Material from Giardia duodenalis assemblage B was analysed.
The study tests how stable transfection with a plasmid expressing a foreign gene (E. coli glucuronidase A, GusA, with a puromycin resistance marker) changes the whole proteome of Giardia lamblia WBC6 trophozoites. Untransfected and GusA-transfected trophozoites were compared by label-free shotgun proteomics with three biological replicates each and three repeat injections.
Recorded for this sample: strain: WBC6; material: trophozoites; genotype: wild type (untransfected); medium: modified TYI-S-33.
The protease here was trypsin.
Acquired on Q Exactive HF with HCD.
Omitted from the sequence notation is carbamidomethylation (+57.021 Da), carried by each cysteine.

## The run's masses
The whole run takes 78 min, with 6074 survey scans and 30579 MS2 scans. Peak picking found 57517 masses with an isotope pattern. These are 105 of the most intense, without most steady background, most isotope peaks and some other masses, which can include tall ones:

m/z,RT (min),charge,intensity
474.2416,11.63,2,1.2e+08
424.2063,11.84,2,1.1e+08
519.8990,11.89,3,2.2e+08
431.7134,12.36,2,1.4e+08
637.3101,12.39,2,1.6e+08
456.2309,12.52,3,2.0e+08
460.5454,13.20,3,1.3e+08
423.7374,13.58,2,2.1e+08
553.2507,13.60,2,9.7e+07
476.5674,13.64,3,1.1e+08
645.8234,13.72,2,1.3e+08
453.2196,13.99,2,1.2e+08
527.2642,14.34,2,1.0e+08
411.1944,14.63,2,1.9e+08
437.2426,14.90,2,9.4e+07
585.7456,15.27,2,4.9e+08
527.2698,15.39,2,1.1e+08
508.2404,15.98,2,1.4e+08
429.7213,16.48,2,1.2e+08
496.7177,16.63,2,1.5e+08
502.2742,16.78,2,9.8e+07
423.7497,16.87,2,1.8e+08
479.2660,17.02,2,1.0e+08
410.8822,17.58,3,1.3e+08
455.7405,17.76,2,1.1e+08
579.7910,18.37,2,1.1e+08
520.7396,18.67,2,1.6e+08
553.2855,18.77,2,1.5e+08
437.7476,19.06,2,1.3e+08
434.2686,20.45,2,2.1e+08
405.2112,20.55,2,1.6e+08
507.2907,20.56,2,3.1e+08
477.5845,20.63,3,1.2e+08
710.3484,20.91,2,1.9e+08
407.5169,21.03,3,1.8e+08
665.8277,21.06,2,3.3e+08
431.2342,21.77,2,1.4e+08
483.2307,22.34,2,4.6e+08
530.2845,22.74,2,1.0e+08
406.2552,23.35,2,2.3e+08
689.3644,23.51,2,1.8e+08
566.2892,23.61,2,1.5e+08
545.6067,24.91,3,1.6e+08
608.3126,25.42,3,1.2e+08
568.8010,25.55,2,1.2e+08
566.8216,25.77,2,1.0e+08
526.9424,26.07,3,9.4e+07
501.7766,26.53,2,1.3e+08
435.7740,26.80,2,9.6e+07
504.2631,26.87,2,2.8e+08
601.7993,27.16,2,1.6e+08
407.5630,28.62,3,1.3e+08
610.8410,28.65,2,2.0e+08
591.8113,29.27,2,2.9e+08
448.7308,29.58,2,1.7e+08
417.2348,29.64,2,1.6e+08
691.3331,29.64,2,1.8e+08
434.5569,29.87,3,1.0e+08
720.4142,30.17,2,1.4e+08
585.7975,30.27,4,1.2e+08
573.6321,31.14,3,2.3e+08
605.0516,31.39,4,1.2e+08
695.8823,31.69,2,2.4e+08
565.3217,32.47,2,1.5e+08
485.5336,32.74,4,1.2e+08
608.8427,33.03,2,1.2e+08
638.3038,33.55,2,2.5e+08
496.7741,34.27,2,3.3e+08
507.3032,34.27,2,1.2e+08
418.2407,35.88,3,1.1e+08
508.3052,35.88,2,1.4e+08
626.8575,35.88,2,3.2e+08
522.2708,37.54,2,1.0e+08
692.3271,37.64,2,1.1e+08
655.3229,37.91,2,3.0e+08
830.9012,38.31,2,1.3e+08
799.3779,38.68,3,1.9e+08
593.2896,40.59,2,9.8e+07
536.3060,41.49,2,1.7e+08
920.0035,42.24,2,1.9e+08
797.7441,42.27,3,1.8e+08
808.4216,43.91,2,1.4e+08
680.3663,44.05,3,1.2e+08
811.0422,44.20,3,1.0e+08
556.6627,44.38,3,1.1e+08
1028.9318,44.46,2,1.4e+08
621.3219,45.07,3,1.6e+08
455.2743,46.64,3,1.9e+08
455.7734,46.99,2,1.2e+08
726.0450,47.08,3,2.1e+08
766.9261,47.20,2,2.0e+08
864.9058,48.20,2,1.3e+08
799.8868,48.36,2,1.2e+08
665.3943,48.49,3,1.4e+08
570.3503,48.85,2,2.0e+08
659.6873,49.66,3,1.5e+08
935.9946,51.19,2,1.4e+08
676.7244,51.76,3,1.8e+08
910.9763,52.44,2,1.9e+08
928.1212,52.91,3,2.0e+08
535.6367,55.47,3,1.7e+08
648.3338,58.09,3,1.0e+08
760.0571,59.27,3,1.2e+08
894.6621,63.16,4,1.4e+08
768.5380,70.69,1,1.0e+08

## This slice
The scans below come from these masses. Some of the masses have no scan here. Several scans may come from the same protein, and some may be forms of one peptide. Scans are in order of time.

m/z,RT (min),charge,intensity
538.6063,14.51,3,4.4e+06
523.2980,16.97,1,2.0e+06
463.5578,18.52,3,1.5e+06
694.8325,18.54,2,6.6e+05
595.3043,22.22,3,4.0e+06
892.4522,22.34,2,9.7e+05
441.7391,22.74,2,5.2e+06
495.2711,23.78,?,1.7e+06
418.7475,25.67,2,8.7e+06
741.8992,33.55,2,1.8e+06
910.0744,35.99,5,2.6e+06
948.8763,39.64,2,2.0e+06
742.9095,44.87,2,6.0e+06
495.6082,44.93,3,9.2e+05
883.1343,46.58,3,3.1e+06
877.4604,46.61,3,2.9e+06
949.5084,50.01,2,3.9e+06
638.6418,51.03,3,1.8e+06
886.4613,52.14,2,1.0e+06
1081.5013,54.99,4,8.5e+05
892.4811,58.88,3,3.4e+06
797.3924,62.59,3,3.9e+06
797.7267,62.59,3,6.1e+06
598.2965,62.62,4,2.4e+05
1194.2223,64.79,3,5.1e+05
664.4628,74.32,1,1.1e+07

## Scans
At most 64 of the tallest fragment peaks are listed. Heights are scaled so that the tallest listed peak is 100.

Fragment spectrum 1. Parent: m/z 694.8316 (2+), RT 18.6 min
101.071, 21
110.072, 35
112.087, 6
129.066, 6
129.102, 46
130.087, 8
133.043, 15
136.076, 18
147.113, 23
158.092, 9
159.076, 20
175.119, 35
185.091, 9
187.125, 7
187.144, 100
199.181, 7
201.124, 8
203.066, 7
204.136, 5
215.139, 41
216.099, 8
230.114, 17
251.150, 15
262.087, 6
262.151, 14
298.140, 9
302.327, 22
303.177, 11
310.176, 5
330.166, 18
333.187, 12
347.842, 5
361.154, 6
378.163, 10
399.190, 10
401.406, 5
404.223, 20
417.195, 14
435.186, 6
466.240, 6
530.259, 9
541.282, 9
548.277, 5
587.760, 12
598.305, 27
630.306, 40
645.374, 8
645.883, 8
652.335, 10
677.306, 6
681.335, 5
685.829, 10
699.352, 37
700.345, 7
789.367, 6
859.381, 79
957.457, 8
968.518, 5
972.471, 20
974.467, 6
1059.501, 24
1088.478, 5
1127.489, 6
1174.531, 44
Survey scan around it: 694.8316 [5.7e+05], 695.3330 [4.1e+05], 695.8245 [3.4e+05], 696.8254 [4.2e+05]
Fragment assignments: 175.12 (y1), 262.15 (y2), 333.19 (y3), 404.22 (y4), 541.28 (y5), 598.31 (y6), 699.35 (y7), 859.38 (y8), 972.47 (y9), 1059.50 (y10), 530.26 (y10(2+)), 1174.53 (y11), 587.76 (y11(2+)), 215.14 (b2), 330.17 (b3), 417.20 (b4), 158.09 (y1-NH3), 681.34 (y7-H2O), 399.19 (b4-H2O), 187.14 (a2), 685.83 (p-H2O(2+)), 159.08 (TG internal), 201.12 (SL internal), 203.07 (DS internal), 230.11 (AAS internal), 262.09 (CT internal), 361.15 (SLC internal), 110.07 (immonium H), 112.09 (immonium R-NH3), 133.04 (immonium C(cam))
Possible peptides: {"TLDSLCTGHAASR": "99%"}

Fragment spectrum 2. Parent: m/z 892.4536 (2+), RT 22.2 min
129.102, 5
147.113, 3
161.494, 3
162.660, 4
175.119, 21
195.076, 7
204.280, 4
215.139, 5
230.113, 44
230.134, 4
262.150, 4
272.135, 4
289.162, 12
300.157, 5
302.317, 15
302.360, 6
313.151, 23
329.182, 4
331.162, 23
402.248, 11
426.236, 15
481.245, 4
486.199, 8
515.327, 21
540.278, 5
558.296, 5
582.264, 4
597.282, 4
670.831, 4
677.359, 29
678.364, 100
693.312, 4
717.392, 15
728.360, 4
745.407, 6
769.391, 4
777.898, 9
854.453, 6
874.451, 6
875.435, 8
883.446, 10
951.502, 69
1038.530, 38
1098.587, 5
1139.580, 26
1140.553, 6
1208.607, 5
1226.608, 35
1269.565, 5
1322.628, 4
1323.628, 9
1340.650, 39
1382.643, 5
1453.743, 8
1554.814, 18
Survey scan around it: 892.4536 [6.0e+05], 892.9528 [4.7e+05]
Fragment assignments: 175.12 (y1), 289.16 (y2), 402.25 (y3), 515.33 (y4), 717.39 (y6), 854.45 (y7), 951.50 (y8), 1038.53 (y9), 1139.58 (y10), 1226.61 (y11), 1340.65 (y12), 670.83 (y12(2+)), 1453.74 (y13), 1554.81 (y14), 777.90 (y14(2+)), 230.11 (b2), 331.16 (b3), 558.30 (b5), 1269.57 (b12), 1382.64 (b13), 272.14 (y2-NH3), 1208.61 (y11-H2O), 1322.63 (y12-H2O), 1323.63 (y12-NH3), 769.39 (y14-NH3(2+)), 313.15 (b3-H2O), 426.24 (b4-H2O), 540.28 (b5-H2O), 728.36 (b7-H2O), 883.45 (p-H2O(2+)), 215.14 (TL internal), 329.18 (TLN internal)
Possible peptides: {"TQTLNSTSPHSDIINR": "99%"}

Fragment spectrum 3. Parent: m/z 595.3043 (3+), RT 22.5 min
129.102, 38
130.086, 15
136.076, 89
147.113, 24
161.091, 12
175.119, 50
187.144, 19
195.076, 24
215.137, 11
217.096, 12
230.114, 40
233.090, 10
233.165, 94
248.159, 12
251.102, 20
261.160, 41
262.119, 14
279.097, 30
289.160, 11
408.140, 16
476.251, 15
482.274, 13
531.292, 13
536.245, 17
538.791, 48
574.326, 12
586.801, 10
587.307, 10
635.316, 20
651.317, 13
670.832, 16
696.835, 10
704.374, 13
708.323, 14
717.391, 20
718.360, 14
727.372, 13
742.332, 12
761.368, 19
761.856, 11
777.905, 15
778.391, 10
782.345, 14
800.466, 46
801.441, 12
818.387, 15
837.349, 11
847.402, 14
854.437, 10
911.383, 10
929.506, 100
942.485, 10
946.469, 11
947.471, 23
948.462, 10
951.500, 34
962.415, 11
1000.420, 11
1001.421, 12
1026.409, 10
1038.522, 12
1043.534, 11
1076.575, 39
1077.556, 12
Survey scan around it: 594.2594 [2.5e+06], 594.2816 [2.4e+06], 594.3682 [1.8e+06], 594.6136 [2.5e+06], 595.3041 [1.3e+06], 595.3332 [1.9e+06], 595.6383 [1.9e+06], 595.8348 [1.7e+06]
Same neutral mass as scan 2, in a different charge state and at about the same time. Recurring here: scan 2's y1, y2, y6, y7, y8, y9, y12(2+) and y14(2+).
Fragment assignments: 175.12 (y1), 289.16 (y2), 717.39 (y6), 854.44 (y7), 951.50 (y8), 476.25 (y8(2+)), 1038.52 (y9), 670.83 (y12(2+)), 727.37 (y13(2+)), 777.91 (y14(2+)), 230.11 (b2), 718.36 (y13-H2O(2+))
Possible peptides: {"TQTLNSTSPHSDIINR": "99%"}

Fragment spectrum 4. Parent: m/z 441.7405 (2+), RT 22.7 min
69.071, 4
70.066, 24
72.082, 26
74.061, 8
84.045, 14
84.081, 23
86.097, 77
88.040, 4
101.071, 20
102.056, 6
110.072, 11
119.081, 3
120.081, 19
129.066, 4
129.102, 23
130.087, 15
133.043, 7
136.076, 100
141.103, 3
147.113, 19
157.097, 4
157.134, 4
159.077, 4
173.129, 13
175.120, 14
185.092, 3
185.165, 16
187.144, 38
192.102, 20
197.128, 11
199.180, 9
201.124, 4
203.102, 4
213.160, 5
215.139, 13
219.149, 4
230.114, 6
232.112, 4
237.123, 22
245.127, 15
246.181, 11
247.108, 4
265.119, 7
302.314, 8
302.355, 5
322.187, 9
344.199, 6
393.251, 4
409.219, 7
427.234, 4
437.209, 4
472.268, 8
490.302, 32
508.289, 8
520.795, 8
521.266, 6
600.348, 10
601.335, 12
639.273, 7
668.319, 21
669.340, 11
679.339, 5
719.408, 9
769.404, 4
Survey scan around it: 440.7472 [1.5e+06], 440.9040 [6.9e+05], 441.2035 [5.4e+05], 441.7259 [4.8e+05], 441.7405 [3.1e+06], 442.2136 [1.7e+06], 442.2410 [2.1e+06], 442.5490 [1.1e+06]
Fragment assignments: 147.11 (y1), 246.18 (y2), 393.25 (y3), 490.30 (y4), 719.41 (y6), 265.12 (b2), 129.10 (y1-H2O), 130.09 (y1-NH3), 601.34 (y5-NH3), 247.11 (b2-H2O), 237.12 (a2), 344.20 (PFV internal), 70.07 (immonium P), 72.08 (immonium V), 74.06 (immonium T), 84.05 (immonium Q-NH3), 84.08 (immonium K-NH3), 101.07 (immonium Q), 120.08 (immonium F), 136.08 (immonium Y)
Possible peptides: {"YTQPFVK": "99%"}
From: Kinase/ SCY1 / Serine/threonine-protein kinase (QR46_0399, A0A132NZP3)

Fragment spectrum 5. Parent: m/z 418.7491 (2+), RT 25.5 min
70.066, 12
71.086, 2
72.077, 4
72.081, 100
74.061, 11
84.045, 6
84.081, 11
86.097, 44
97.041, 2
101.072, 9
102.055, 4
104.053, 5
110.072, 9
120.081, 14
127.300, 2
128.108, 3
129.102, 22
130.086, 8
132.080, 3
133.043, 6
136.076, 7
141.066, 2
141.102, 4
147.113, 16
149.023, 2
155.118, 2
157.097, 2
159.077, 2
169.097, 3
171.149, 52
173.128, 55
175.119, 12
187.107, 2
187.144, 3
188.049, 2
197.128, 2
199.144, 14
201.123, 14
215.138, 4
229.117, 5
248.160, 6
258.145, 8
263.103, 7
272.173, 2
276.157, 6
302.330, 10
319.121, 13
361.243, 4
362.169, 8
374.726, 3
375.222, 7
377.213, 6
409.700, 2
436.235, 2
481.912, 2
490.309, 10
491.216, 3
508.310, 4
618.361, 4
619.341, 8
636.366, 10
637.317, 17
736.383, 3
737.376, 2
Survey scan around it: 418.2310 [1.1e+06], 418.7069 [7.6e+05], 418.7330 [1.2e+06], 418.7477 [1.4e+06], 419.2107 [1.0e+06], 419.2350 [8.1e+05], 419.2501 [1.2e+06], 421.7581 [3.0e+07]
Fragment assignments: 147.11 (y1), 248.16 (y2), 361.24 (y3), 508.31 (y4), 636.37 (y5), 201.12 (b2), 129.10 (y1-H2O), 130.09 (y1-NH3), 490.31 (y4-H2O), 618.36 (y5-H2O), 619.34 (y5-NH3), 74.06 (a1), 173.13 (a2), 187.14 (LT-CO internal), 197.13 (LT-H2O internal), 215.14 (LT internal), 72.08 (immonium V), 84.05 (immonium Q-NH3), 84.08 (immonium K-NH3), 86.10 (immonium L/I), 101.07 (immonium Q), 120.08 (immonium F)
Possible peptides: {"TVQFLTK": "99%"}
From: Kinase/ SCY1 / Serine/threonine-protein kinase (QR46_0399, A0A132NZP3)

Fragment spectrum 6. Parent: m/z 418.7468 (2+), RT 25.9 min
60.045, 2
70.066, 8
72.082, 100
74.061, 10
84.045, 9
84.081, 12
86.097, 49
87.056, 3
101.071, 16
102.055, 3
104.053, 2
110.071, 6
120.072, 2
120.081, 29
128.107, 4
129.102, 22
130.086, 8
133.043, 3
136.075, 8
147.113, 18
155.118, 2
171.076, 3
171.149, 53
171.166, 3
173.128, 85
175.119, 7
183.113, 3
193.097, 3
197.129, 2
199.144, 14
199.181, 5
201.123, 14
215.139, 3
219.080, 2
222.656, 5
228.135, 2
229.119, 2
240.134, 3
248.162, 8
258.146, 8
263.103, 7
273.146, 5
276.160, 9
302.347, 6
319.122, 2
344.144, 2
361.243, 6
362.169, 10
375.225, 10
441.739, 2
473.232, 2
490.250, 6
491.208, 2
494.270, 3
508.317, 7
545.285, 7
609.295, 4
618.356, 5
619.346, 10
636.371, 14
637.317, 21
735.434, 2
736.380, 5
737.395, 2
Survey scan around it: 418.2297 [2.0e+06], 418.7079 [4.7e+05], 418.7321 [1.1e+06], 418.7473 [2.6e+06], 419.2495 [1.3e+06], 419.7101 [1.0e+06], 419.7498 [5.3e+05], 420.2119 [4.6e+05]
Same precursor as scan 5 and at about the same time. Recurring here: that scan's b2, y1, y2, y3, y4 and y5.
Fragment assignments: 147.11 (y1), 248.16 (y2), 361.24 (y3), 508.32 (y4), 636.37 (y5), 735.43 (y6), 201.12 (b2), 129.10 (y1-H2O), 130.09 (y1-NH3), 618.36 (y5-H2O), 619.35 (y5-NH3), 183.11 (b2-H2O), 74.06 (a1), 173.13 (a2), 197.13 (LT-H2O internal), 215.14 (LT internal), 228.14 (VQ internal), 72.08 (immonium V), 84.05 (immonium Q-NH3), 84.08 (immonium K-NH3), 86.10 (immonium L/I), 101.07 (immonium Q), 120.08 (immonium F)
Possible peptides: {"TVQFLTK": "99%"}
From: Kinase/ SCY1 / Serine/threonine-protein kinase (QR46_0399, A0A132NZP3)

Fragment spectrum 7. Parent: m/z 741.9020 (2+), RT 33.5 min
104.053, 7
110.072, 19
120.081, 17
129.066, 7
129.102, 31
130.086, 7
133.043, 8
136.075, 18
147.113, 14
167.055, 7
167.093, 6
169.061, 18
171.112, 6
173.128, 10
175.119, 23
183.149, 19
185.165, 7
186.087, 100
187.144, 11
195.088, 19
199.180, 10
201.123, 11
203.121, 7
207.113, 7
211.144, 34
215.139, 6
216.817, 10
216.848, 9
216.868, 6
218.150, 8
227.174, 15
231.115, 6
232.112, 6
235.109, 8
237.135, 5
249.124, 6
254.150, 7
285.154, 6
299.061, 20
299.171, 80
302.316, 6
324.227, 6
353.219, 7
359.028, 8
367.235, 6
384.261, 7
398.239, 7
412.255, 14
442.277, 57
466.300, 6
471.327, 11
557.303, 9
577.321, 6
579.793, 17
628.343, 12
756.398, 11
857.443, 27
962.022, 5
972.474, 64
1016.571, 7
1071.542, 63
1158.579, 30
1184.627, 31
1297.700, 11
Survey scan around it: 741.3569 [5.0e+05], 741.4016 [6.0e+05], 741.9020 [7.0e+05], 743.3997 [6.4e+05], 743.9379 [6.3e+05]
Fragment assignments: 175.12 (y1), 442.28 (y4), 557.30 (y5), 628.34 (y6), 756.40 (y7), 857.44 (y8), 972.47 (y9), 1071.54 (y10), 1184.63 (y11), 1297.70 (y12), 186.09 (b2), 299.17 (b3), 412.26 (b4), 169.06 (b2-NH3), 384.26 (a4), 183.15 (PI-CO internal), 199.18 (LL-CO internal), 211.14 (PI internal), 227.17 (LL internal)
Possible peptides: {"GQLLVDTQADGPIR": "99%"}

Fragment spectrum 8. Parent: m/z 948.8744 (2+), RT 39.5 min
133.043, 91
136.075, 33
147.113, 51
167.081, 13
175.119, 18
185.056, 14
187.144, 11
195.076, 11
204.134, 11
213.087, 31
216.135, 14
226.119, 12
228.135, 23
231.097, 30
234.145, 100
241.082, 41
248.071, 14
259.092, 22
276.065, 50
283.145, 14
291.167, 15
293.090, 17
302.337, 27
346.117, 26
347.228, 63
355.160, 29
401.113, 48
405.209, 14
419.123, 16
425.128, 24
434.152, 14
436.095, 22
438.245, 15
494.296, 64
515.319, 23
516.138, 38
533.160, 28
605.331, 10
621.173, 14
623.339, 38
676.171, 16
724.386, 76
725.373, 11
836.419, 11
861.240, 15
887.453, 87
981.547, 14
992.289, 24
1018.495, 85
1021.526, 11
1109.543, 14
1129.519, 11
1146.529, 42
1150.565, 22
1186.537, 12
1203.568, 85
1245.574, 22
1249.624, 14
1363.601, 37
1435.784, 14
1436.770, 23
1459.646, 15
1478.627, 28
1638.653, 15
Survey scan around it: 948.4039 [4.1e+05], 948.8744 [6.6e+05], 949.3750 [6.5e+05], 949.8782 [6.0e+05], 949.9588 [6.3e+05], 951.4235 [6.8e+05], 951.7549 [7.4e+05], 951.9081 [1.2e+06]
Fragment assignments: 147.11 (y1), 234.15 (y2), 347.23 (y3), 494.30 (y4), 623.34 (y5), 724.39 (y6), 887.45 (y7), 1018.50 (y8), 1203.57 (y10), 1363.60 (y11), 1478.63 (y12), 1638.65 (y13), 259.09 (b2), 419.12 (b3), 216.14 (y2-H2O), 605.33 (y5-H2O), 1129.52 (y9-NH3), 1186.54 (y10-NH3), 241.08 (b2-H2O), 401.11 (b3-H2O), 516.14 (b4-H2O), 676.17 (b5-H2O), 992.29 (b8-H2O), 231.10 (a2), 248.07 (CD-CO internal), 276.07 (CD internal), 346.12 (CGQ internal), 436.10 (CDC internal), 133.04 (immonium C(cam)), 136.08 (immonium Y)
Possible peptides: {"EECDCGQMYTEFLSK": "99%"}
From: Kinase/ SCY1 / Serine/threonine-protein kinase (QR46_0399, A0A132NZP3)

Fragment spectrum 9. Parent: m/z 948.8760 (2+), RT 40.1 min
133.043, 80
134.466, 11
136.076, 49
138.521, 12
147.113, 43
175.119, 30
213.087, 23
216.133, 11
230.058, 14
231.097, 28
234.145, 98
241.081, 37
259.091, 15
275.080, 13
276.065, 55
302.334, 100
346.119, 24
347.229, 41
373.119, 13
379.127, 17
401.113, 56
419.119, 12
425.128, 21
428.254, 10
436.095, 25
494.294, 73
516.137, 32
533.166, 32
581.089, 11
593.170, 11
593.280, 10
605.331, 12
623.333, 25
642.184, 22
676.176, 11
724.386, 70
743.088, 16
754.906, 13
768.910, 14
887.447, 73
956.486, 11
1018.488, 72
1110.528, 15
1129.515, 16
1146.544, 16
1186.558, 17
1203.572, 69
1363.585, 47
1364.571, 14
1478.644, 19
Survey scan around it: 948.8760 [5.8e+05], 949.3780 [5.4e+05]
The same precursor as scan 8. Recurring here: scan 8's y4, y5, y6, y7, y8, y10, y11 and y12.
Fragment assignments: 147.11 (y1), 234.15 (y2), 347.23 (y3), 494.29 (y4), 623.33 (y5), 724.39 (y6), 887.45 (y7), 1018.49 (y8), 1146.54 (y9), 1203.57 (y10), 1363.59 (y11), 1478.64 (y12), 259.09 (b2), 419.12 (b3), 216.13 (y2-H2O), 605.33 (y5-H2O), 1129.52 (y9-NH3), 1186.56 (y10-NH3), 593.28 (y10-H2O(2+)), 241.08 (b2-H2O), 401.11 (b3-H2O), 516.14 (b4-H2O), 676.18 (b5-H2O), 231.10 (a2), 276.07 (CD internal), 346.12 (CGQ internal), 436.10 (CDC internal), 133.04 (immonium C(cam)), 136.08 (immonium Y)
Possible peptides: {"EECDCGQMYTEFLSK": "99%"}
From: Kinase/ SCY1 / Serine/threonine-protein kinase (QR46_0399, A0A132NZP3)

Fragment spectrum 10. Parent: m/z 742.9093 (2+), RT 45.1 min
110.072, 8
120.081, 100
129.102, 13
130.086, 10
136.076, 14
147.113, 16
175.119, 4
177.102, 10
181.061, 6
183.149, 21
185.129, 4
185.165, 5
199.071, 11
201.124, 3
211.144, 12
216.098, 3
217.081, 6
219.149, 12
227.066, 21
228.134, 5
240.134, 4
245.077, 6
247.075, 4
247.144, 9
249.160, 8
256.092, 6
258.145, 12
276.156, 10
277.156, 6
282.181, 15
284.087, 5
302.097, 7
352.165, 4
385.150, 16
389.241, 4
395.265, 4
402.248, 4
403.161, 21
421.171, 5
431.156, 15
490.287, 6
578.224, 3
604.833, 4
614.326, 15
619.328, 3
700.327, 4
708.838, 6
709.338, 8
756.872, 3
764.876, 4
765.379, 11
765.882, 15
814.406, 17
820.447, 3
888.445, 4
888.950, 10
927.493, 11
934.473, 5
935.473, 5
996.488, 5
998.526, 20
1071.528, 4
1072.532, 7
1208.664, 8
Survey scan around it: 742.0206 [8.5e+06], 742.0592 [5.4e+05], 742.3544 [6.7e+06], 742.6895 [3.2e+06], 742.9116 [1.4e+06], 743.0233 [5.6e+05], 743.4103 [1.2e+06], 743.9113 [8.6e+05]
Fragment assignments: 175.12 (y1), 402.25 (y3), 614.33 (y5), 814.41 (y7), 927.49 (y8), 998.53 (y9), 1208.66 (y11), 604.83 (y11(2+)), 277.16 (b2), 249.16 (a2), 136.08 (immonium Y)
Possible peptides: {"YLPIALAEPDNLR": "99%"}
Likely interfering peptide: EDGFFVLNTEHDTVETLEK/3 at m/z 741.69, with 147.11 (y1), 245.08 (b2), 276.16 (y2), 302.10 (b3), 389.24 (y3), 490.29 (y4), 619.33 (y5), 934.47 (y8), 1071.53 (y9)

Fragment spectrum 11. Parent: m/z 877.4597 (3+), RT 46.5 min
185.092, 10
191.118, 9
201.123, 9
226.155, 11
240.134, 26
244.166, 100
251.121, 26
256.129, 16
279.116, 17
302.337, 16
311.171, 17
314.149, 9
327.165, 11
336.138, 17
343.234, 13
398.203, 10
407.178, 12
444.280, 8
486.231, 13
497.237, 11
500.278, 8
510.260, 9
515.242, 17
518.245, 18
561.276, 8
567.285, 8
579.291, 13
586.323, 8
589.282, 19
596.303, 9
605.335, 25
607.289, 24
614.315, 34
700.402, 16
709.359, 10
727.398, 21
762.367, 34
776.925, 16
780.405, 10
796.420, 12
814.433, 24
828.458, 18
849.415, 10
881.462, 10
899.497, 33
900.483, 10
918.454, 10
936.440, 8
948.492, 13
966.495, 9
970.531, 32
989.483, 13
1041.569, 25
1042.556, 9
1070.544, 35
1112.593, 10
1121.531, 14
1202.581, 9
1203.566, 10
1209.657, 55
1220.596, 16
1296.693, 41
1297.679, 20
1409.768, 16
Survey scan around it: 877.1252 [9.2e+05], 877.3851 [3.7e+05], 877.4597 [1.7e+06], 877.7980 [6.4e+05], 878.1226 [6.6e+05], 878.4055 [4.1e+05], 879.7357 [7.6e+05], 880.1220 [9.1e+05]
Fragment assignments: 244.17 (y2), 343.23 (y3), 444.28 (y4), 700.40 (y7), 828.46 (y8), 899.50 (y9), 970.53 (y10), 1041.57 (y11), 1209.66 (y13), 605.34 (y13(2+)), 1296.69 (y14), 1409.77 (y15), 279.12 (b2), 336.14 (b3), 407.18 (b4), 607.29 (b6), 1121.53 (b11), 1220.60 (b12), 226.16 (y2-H2O), 589.28 (b6-H2O), 989.48 (b10-H2O), 1202.58 (b12-H2O), 1203.57 (b12-NH3), 251.12 (a2), 185.09 (SP internal), 201.12 (SL internal), 240.13 (PAA internal), 256.13 (SPA internal), 311.17 (PAAA internal), 327.17 (SPAA internal), 614.32 (PTTTNV internal)
Possible peptides: {"MFGASLPTTTNVISPAAAAQNAATVPK at M+1": "99%"}
From: Kinase/ SCY1 / Serine/threonine-protein kinase (QR46_0399, A0A132NZP3)

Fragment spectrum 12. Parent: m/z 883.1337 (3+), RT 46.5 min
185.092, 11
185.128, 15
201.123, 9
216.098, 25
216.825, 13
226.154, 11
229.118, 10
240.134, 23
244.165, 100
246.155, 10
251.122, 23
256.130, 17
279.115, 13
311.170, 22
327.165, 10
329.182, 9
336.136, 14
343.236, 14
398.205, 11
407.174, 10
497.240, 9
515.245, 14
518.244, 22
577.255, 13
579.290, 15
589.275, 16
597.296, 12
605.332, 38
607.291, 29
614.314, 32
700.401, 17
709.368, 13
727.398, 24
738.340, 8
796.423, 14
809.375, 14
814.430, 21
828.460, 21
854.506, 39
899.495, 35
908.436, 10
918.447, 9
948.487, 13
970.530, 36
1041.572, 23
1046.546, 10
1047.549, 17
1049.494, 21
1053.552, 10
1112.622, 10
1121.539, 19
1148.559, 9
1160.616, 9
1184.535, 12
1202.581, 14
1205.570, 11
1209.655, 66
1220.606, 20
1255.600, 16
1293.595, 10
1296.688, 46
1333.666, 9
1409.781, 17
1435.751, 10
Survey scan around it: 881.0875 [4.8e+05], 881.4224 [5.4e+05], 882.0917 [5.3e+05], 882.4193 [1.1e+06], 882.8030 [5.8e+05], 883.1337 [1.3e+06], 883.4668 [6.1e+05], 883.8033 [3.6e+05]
Fragment assignments: 244.17 (y2), 343.24 (y3), 700.40 (y7), 828.46 (y8), 899.50 (y9), 970.53 (y10), 1041.57 (y11), 1112.62 (y12), 1209.66 (y13), 605.33 (y13(2+)), 1296.69 (y14), 1409.78 (y15), 279.12 (b2), 336.14 (b3), 407.17 (b4), 607.29 (b6), 226.15 (y2-H2O), 589.28 (b6-H2O), 251.12 (a2), 185.09 (SP internal), 201.12 (SL internal), 216.10 (TN internal), 240.13 (PAA internal), 256.13 (SPA internal), 311.17 (PAAA internal), 327.17 (SPAA internal), 329.18 (GASL internal)
Possible peptides: {"MFGASLP[+15.9949]TTTNVISPAAAAQNAATVPK at M+2": "90%"}
From: Kinase/ SCY1 / Serine/threonine-protein kinase (QR46_0399, A0A132NZP3)

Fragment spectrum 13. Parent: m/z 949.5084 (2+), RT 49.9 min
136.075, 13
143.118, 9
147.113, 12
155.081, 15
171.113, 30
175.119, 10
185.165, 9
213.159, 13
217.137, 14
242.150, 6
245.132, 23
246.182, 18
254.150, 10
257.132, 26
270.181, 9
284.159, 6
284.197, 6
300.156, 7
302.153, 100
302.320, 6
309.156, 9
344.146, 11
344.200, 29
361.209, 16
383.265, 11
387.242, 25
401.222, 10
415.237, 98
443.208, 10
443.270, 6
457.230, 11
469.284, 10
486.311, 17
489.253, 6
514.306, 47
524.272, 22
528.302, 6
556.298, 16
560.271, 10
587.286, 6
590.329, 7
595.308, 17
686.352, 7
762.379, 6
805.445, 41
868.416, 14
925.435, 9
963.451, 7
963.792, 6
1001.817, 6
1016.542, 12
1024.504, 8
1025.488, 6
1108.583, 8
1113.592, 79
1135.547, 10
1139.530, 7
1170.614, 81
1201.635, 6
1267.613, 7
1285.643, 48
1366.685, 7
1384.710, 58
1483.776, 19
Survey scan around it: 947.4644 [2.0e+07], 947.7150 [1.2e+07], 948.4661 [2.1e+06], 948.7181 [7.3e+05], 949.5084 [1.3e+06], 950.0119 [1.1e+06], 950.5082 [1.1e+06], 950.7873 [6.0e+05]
Fragment assignments: 147.11 (y1), 246.18 (y2), 361.21 (y3), 524.27 (y4), 595.31 (y5), 805.45 (y7), 1016.54 (y9), 1113.59 (y10), 1170.61 (y11), 1285.64 (y12), 1384.71 (y13), 1483.78 (y14), 171.11 (b2), 302.15 (b3), 415.24 (b4), 514.31 (b5), 143.12 (a2), 387.24 (a4), 486.31 (a5), 155.08 (GP internal), 185.17 (LV-CO internal), 213.16 (LV internal), 217.14 (ML-CO internal), 245.13 (ML internal), 309.16 (PPN internal), 344.20 (VML internal), 443.27 (VMLV internal), 560.27 (PLAYD internal), 590.33 (PPNPLA internal), 136.08 (immonium Y)
Possible peptides: {"AVMLVVDGPPNPLAYDVK": "99%"}

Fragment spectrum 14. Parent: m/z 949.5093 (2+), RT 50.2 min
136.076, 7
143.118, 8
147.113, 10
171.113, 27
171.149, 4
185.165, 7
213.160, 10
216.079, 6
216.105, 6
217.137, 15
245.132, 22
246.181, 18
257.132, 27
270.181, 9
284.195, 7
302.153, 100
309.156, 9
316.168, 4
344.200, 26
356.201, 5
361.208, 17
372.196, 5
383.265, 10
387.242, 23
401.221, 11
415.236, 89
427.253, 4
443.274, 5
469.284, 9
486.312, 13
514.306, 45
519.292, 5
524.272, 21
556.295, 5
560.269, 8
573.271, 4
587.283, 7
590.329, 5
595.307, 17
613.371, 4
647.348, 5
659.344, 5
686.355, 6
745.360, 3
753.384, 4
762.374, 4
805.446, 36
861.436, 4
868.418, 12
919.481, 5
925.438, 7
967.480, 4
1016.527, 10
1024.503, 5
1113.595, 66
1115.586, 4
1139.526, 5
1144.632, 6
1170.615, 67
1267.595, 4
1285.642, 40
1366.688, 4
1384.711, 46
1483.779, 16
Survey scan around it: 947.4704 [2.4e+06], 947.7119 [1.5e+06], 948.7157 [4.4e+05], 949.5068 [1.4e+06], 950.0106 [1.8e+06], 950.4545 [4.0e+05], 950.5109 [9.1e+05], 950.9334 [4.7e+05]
The same precursor as scan 13 and at about the same time. Recurring here: that scan's y4, y5, y7, y10, y11, y12, y13 and y14.
Fragment assignments: 147.11 (y1), 246.18 (y2), 361.21 (y3), 524.27 (y4), 595.31 (y5), 805.45 (y7), 919.48 (y8), 1113.60 (y10), 1170.62 (y11), 1285.64 (y12), 1384.71 (y13), 1483.78 (y14), 171.11 (b2), 302.15 (b3), 415.24 (b4), 514.31 (b5), 613.37 (b6), 1366.69 (y13-H2O), 143.12 (a2), 387.24 (a4), 486.31 (a5), 185.17 (LV-CO internal), 213.16 (LV internal), 217.14 (ML-CO internal), 245.13 (ML internal), 309.16 (PPN internal), 344.20 (VML internal), 427.25 (LVVD internal), 519.29 (PPNPL internal), 560.27 (PLAYD internal), 590.33 (PPNPLA internal), 659.34 (PLAYDV internal), 136.08 (immonium Y)
Possible peptides: {"AVMLVVDGPPNPLAYDVK": "99%"}

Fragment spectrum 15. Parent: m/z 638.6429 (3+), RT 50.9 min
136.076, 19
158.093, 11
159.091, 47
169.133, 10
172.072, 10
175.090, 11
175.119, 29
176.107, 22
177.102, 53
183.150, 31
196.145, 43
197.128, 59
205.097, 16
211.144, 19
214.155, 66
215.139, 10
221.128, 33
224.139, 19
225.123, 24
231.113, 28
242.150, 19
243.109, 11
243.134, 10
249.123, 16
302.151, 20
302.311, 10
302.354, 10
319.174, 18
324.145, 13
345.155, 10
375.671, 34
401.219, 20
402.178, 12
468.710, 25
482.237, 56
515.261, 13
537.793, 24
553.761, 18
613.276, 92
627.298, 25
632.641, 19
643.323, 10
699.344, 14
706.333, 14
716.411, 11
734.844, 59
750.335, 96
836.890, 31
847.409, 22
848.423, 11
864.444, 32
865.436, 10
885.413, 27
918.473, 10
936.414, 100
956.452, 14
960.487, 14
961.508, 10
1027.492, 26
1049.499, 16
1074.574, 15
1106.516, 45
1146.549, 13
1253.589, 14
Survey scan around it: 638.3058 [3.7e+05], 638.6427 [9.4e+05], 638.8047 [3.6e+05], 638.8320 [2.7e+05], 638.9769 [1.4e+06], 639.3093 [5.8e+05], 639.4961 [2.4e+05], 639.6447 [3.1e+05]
Fragment assignments: 175.12 (y1), 319.17 (y3), 482.24 (y4), 613.28 (y5), 750.34 (y6), 375.67 (y6(2+)), 936.41 (y7), 468.71 (y7(2+)), 1049.50 (y8), 1106.52 (y9), 553.76 (y9(2+)), 1253.59 (y10), 627.30 (y10(2+)), 706.33 (y12(2+)), 734.84 (y13(2+)), 836.89 (y15(2+)), 242.15 (b2), 158.09 (y1-NH3), 224.14 (b2-H2O), 225.12 (b2-NH3), 643.32 (b7-H2O), 847.41 (b9-H2O), 960.49 (b10-H2O), 214.16 (a2), 632.64 (p-H2O(3+)), 177.10 (GF-CO internal), 205.10 (GF internal), 221.13 (TF-CO internal), 231.11 (TF-H2O internal), 249.12 (TF internal), 324.15 (WH internal), 136.08 (immonium Y), 159.09 (immonium W)
Possible peptides: {"QLGFGGTFGIWHMYSGR": "99%"}
From: Kinase/ SCY1 / Serine/threonine-protein kinase (QR46_0399, A0A132NZP3)

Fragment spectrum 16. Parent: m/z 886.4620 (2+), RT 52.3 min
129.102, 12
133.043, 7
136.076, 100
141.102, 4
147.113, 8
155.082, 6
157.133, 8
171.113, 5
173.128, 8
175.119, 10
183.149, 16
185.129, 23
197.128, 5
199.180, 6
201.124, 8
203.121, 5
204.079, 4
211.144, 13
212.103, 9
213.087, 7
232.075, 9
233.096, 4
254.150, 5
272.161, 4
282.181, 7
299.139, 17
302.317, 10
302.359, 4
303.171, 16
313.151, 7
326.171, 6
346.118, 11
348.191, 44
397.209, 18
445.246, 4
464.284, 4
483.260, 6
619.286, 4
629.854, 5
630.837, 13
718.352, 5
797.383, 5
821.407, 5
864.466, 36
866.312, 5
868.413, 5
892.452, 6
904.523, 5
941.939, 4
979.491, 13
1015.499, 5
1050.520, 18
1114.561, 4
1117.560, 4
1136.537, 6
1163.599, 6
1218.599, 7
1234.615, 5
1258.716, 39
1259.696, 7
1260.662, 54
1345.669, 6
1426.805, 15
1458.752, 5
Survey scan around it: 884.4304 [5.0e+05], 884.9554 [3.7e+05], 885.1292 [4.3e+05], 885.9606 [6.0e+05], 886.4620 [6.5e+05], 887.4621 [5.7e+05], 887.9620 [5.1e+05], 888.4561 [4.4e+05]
Fragment assignments: 147.11 (y1), 464.28 (y4), 864.47 (y8), 979.49 (y9), 1050.52 (y10), 1163.60 (y11), 1260.66 (y12), 630.84 (y12(2+)), 185.13 (b2), 348.19 (b3), 129.10 (y1-H2O), 1218.60 (b11-H2O), 157.13 (a2), 183.15 (PL-CO internal), 211.14 (PL internal), 213.09 (DP internal), 233.10 (TM internal), 282.18 (PLA internal), 397.21 (PLAD internal), 445.25 (YPLA internal), 619.29 (PTMAAF internal), 136.08 (immonium Y)
Possible peptides: {"LAYYPLADPTMAAFVK at M+1": "99%"}

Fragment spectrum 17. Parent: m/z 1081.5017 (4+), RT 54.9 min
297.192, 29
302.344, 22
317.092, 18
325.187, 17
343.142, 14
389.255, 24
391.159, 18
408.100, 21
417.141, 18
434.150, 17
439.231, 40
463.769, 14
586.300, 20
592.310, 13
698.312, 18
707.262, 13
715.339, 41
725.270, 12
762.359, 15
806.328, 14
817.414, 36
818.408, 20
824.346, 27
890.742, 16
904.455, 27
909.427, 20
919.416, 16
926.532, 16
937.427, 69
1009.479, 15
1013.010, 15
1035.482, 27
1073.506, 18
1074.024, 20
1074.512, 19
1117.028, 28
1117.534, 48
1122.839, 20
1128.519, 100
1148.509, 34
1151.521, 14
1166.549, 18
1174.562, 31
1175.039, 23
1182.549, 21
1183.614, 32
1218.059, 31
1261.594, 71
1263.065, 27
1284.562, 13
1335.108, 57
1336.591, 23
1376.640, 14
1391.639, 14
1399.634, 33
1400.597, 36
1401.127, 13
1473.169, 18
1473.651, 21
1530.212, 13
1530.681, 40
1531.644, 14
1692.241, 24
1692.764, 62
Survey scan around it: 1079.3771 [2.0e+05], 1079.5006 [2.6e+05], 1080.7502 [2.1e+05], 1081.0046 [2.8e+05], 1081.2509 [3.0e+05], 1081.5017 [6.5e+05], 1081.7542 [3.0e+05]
Fragment assignments: 817.41 (y7), 904.46 (y8), 1035.48 (y9), 1182.55 (y10), 1009.48 (y17(2+)), 1073.51 (y19(2+)), 1117.03 (y20(2+)), 1174.56 (y21(2+)), 1218.06 (y22(2+)), 1335.11 (y24(2+)), 1399.63 (y25(2+)), 1473.17 (y26(2+)), 1530.68 (y27(2+)), 1692.76 (y31(2+)), 1166.55 (y32(3+)), 824.35 (b7), 937.43 (b8), 1148.51 (b11), 1261.59 (b12), 1376.64 (b13), 806.33 (b7-H2O), 919.42 (b8-H2O), 909.43 (a8), 325.19 (LPGG internal), 408.10 (SCC internal), 434.15 (CCL internal), 1117.53 (y20(2+) isotope)
Possible peptides: {"LVGFSCCLPGGIN[+0.9840]FEFSSDSGALTRPCAHFMSPSMLQNK at M+2": "80%", "LVGFSCCLPGGINFEFSSDSGALTRPCAHFMSPSMLQNK at M+3": "10%"}
From: Kinase/ SCY1 / Serine/threonine-protein kinase (QR46_0399, A0A132NZP3)

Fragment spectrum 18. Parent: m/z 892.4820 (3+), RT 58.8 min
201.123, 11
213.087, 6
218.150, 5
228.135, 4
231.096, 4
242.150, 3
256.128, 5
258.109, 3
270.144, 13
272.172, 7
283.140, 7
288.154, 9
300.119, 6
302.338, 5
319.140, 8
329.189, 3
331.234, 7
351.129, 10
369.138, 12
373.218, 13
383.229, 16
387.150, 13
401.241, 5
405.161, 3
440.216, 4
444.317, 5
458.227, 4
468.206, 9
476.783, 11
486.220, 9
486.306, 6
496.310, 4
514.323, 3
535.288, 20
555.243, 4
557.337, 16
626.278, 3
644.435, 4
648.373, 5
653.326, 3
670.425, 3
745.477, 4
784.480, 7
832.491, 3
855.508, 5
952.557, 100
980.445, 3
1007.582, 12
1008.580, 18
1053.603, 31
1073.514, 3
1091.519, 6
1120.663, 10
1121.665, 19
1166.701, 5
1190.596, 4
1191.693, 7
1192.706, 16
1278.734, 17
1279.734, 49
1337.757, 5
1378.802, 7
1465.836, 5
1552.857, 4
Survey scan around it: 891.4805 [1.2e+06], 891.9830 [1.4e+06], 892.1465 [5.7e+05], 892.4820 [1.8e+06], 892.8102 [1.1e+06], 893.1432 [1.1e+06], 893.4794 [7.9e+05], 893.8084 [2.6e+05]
Fragment assignments: 272.17 (y2), 373.22 (y3), 486.31 (y4), 557.34 (y5), 670.43 (y6), 784.48 (y7), 855.51 (y8), 952.56 (y9), 476.78 (y9(2+)), 1053.60 (y10), 1166.70 (y11), 1337.76 (y13), 201.12 (b2), 288.15 (b3), 401.24 (b4), 514.32 (b5), 1091.52 (b10), 1190.60 (b11), 270.14 (b3-H2O), 383.23 (b4-H2O), 496.31 (b5-H2O), 1073.51 (b10-H2O), 228.14 (NL internal), 242.15 (LQ internal), 283.14 (PAN internal), 319.14 (FGN internal)
Possible peptides: {"SLSILQNDGYVFGNLTPANIAITPR at M+1": "99%"}
From: Kinase/ SCY1 / Serine/threonine-protein kinase (QR46_0399, A0A132NZP3)

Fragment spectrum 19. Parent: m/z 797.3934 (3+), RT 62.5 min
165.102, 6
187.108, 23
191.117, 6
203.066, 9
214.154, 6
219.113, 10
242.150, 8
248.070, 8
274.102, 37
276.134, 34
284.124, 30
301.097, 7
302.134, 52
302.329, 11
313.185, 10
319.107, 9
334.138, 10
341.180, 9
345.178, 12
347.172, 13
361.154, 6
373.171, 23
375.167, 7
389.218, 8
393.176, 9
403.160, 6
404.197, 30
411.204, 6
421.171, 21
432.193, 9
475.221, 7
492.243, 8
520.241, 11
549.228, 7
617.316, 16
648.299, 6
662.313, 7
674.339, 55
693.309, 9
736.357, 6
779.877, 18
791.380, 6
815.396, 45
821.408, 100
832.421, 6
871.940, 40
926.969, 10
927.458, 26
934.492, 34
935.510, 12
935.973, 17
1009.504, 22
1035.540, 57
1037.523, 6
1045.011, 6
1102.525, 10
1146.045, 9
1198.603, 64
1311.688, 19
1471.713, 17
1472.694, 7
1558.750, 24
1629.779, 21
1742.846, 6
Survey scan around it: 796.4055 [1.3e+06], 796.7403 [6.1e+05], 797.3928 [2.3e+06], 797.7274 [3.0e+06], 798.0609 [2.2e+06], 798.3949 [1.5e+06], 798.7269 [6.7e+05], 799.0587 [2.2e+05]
Fragment assignments: 404.20 (y3), 617.32 (y5), 674.34 (y6), 821.41 (y7), 411.20 (y7(2+)), 934.49 (y8), 1035.54 (y9), 1198.60 (y10), 1311.69 (y11), 1471.71 (y12), 736.36 (y12(2+)), 1558.75 (y13), 779.88 (y13(2+)), 1629.78 (y14), 815.40 (y14(2+)), 871.94 (y15(2+)), 935.97 (y16(2+)), 1009.50 (y17(2+)), 1045.01 (y18(2+)), 1102.53 (y19(2+)), 1146.05 (y20(2+)), 187.11 (b2), 302.13 (b3), 373.17 (b4), 520.24 (b5), 648.30 (b6), 832.42 (b8), 926.97 (y16-H2O(2+)), 927.46 (y16-NH3(2+)), 284.12 (b3-H2O), 345.18 (a4), 492.24 (a5), 791.38 (p-H2O(3+)), 191.12 (AF-CO internal), 203.07 (SD internal), 214.15 (QL-CO internal), 219.11 (AF internal), 242.15 (QL internal), 248.07 (SC internal), 274.10 (SDA internal), 276.13 (FQ internal), 301.10 (ASC-H2O internal), 313.19 (QLA internal), 319.11 (ASC internal), 334.14 (DAF internal), 347.17 (AFQ internal), 361.15 (SCI internal), 389.22 (FQL internal), 421.17 (SDAF internal), 432.19 (LASC internal)
Possible peptides: {"VSDAFQLASCIYTIFGGRPCK": "99%"}
From: Kinase/ SCY1 / Serine/threonine-protein kinase (QR46_0399, A0A132NZP3)

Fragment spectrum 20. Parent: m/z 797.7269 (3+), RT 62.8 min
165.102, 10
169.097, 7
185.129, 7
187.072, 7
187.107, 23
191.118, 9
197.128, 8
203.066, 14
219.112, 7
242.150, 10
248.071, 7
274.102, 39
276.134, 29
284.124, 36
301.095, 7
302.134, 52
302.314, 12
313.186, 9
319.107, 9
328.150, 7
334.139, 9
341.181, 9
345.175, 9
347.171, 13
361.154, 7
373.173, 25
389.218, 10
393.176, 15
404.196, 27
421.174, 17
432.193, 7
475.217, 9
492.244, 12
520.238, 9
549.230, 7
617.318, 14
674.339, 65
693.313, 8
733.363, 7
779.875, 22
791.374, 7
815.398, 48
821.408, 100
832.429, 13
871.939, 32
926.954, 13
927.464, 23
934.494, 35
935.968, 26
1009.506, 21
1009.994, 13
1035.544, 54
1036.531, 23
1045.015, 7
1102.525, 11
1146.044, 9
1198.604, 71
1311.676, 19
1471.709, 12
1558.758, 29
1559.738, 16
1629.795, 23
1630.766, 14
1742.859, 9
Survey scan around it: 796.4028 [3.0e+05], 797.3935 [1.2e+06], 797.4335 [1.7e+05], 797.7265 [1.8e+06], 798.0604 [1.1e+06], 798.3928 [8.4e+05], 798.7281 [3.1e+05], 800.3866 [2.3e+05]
Fragment assignments: 404.20 (y3), 617.32 (y5), 674.34 (y6), 821.41 (y7), 934.49 (y8), 1035.54 (y9), 1198.60 (y10), 1311.68 (y11), 1471.71 (y12), 1558.76 (y13), 779.88 (y13(2+)), 1629.80 (y14), 815.40 (y14(2+)), 1742.86 (y15), 871.94 (y15(2+)), 935.97 (y16(2+)), 1009.51 (y17(2+)), 1045.02 (y18(2+)), 1102.53 (y19(2+)), 1146.04 (y20(2+)), 187.11 (b2), 302.13 (b3), 373.17 (b4), 520.24 (b5), 832.43 (b8), 926.95 (y16-H2O(2+)), 927.46 (y16-NH3(2+)), 169.10 (b2-H2O), 284.12 (b3-H2O), 345.18 (a4), 492.24 (a5), 791.37 (p-H2O(3+)), 185.13 (LA internal), 187.07 (DA internal), 191.12 (AF-CO internal), 203.07 (SD internal), 219.11 (AF internal), 242.15 (QL internal), 248.07 (SC internal), 274.10 (SDA internal), 276.13 (FQ internal), 301.10 (ASC-H2O internal), 313.19 (QLA internal), 319.11 (ASC internal), 334.14 (DAF internal), 347.17 (AFQ internal), 361.15 (SCI internal), 389.22 (FQL internal), 421.17 (SDAF internal), 432.19 (LASC internal)
Possible peptides: {"VSDAFQLASCIYTIFGGRPCK at M+1": "99%"}
From: Kinase/ SCY1 / Serine/threonine-protein kinase (QR46_0399, A0A132NZP3)

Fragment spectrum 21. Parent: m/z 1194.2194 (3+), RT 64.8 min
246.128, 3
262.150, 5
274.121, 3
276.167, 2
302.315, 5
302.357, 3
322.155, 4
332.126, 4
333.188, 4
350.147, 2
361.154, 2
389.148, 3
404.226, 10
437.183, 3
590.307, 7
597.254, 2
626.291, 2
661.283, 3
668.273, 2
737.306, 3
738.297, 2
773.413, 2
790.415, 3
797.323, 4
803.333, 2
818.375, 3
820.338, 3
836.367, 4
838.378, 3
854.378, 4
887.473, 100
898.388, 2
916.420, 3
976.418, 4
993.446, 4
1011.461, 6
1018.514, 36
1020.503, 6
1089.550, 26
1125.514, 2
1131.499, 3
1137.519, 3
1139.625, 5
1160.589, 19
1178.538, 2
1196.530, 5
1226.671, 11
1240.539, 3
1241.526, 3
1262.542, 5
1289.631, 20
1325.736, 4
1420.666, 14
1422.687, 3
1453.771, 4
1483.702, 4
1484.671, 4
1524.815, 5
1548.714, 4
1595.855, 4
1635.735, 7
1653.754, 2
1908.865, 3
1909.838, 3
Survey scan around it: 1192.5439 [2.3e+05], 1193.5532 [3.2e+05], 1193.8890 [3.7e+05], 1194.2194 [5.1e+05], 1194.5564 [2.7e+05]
Fragment assignments: 262.15 (y2), 333.19 (y3), 404.23 (y4), 590.31 (y5), 790.42 (y7), 887.47 (y8), 1018.51 (y9), 1089.55 (y10), 1160.59 (y11), 1289.63 (y12), 350.15 (b2), 437.18 (b3), 797.32 (b6), 898.39 (b7), 1011.46 (b8), 1125.51 (b9), 1196.53 (b10), 1653.75 (b14), 993.45 (b8-H2O), 1178.54 (b10-H2O), 1635.74 (b14-H2O), 1908.87 (b16-H2O), 1909.84 (b16-NH3), 322.16 (a2), 246.13 (CL-CO internal), 274.12 (CL internal), 361.15 (MTQ internal)
Possible peptides: {"WYSMTQTINATEQVCLSQM[+15.9949]EAAMPSLWAASR at M+3": "98%"}
From: Kinase/ SCY1 / Serine/threonine-protein kinase (QR46_0399, A0A132NZP3)

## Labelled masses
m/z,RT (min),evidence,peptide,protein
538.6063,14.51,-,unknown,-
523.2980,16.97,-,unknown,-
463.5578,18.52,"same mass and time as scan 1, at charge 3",TLDSLCTGHAASR,-
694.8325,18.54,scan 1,TLDSLCTGHAASR,-
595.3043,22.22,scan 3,TQTLNSTSPHSDIINR,-
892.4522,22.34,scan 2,TQTLNSTSPHSDIINR,-
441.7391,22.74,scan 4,YTQPFVK,Kinase/ SCY1 / Serine/threonine-protein kinase (A0A132NZP3)
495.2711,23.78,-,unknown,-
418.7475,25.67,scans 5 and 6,TVQFLTK,Kinase/ SCY1 / Serine/threonine-protein kinase (A0A132NZP3)
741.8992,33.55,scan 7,GQLLVDTQADGPIR,-
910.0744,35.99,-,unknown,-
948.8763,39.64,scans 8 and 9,EECDCGQMYTEFLSK,Kinase/ SCY1 / Serine/threonine-protein kinase (A0A132NZP3)
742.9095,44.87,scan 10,YLPIALAEPDNLR,-
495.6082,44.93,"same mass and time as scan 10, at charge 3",YLPIALAEPDNLR,-
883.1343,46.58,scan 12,MFGASLP[+15.9949]TTTNVISPAAAAQNAATVPK at M+2,Kinase/ SCY1 / Serine/threonine-protein kinase (A0A132NZP3)
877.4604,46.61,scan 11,MFGASLPTTTNVISPAAAAQNAATVPK at M+1,Kinase/ SCY1 / Serine/threonine-protein kinase (A0A132NZP3)
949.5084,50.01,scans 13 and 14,AVMLVVDGPPNPLAYDVK,-
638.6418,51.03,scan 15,QLGFGGTFGIWHMYSGR,Kinase/ SCY1 / Serine/threonine-protein kinase (A0A132NZP3)
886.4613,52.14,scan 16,LAYYPLADPTMAAFVK at M+1,-
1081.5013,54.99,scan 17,LVGFSCCLPGGIN[+0.9840]FEFSSDSGALTRPCAHFMSPSMLQNK at M+2 (uncertain),Kinase/ SCY1 / Serine/threonine-protein kinase (A0A132NZP3)
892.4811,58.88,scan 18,SLSILQNDGYVFGNLTPANIAITPR at M+1,Kinase/ SCY1 / Serine/threonine-protein kinase (A0A132NZP3)
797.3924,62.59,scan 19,VSDAFQLASCIYTIFGGRPCK,Kinase/ SCY1 / Serine/threonine-protein kinase (A0A132NZP3)
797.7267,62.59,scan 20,VSDAFQLASCIYTIFGGRPCK at M+1,Kinase/ SCY1 / Serine/threonine-protein kinase (A0A132NZP3)
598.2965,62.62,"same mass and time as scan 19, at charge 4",VSDAFQLASCIYTIFGGRPCK,Kinase/ SCY1 / Serine/threonine-protein kinase (A0A132NZP3)
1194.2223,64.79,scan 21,WYSMTQTINATEQVCLSQM[+15.9949]EAAMPSLWAASR at M+3,Kinase/ SCY1 / Serine/threonine-protein kinase (A0A132NZP3)
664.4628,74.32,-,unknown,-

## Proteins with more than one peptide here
- Scans 4, 5, 6, 8, 9, 11, 12, 15, 17, 18, 19, 20 and 21: 9 peptides of Kinase/ SCY1 / Serine/threonine-protein kinase (QR46_0399, A0A132NZP3). These scans cover residues 54-70, 205-229, 234-272, 277-297, 320-392, 428-434 and 663-669 of its 951 residues.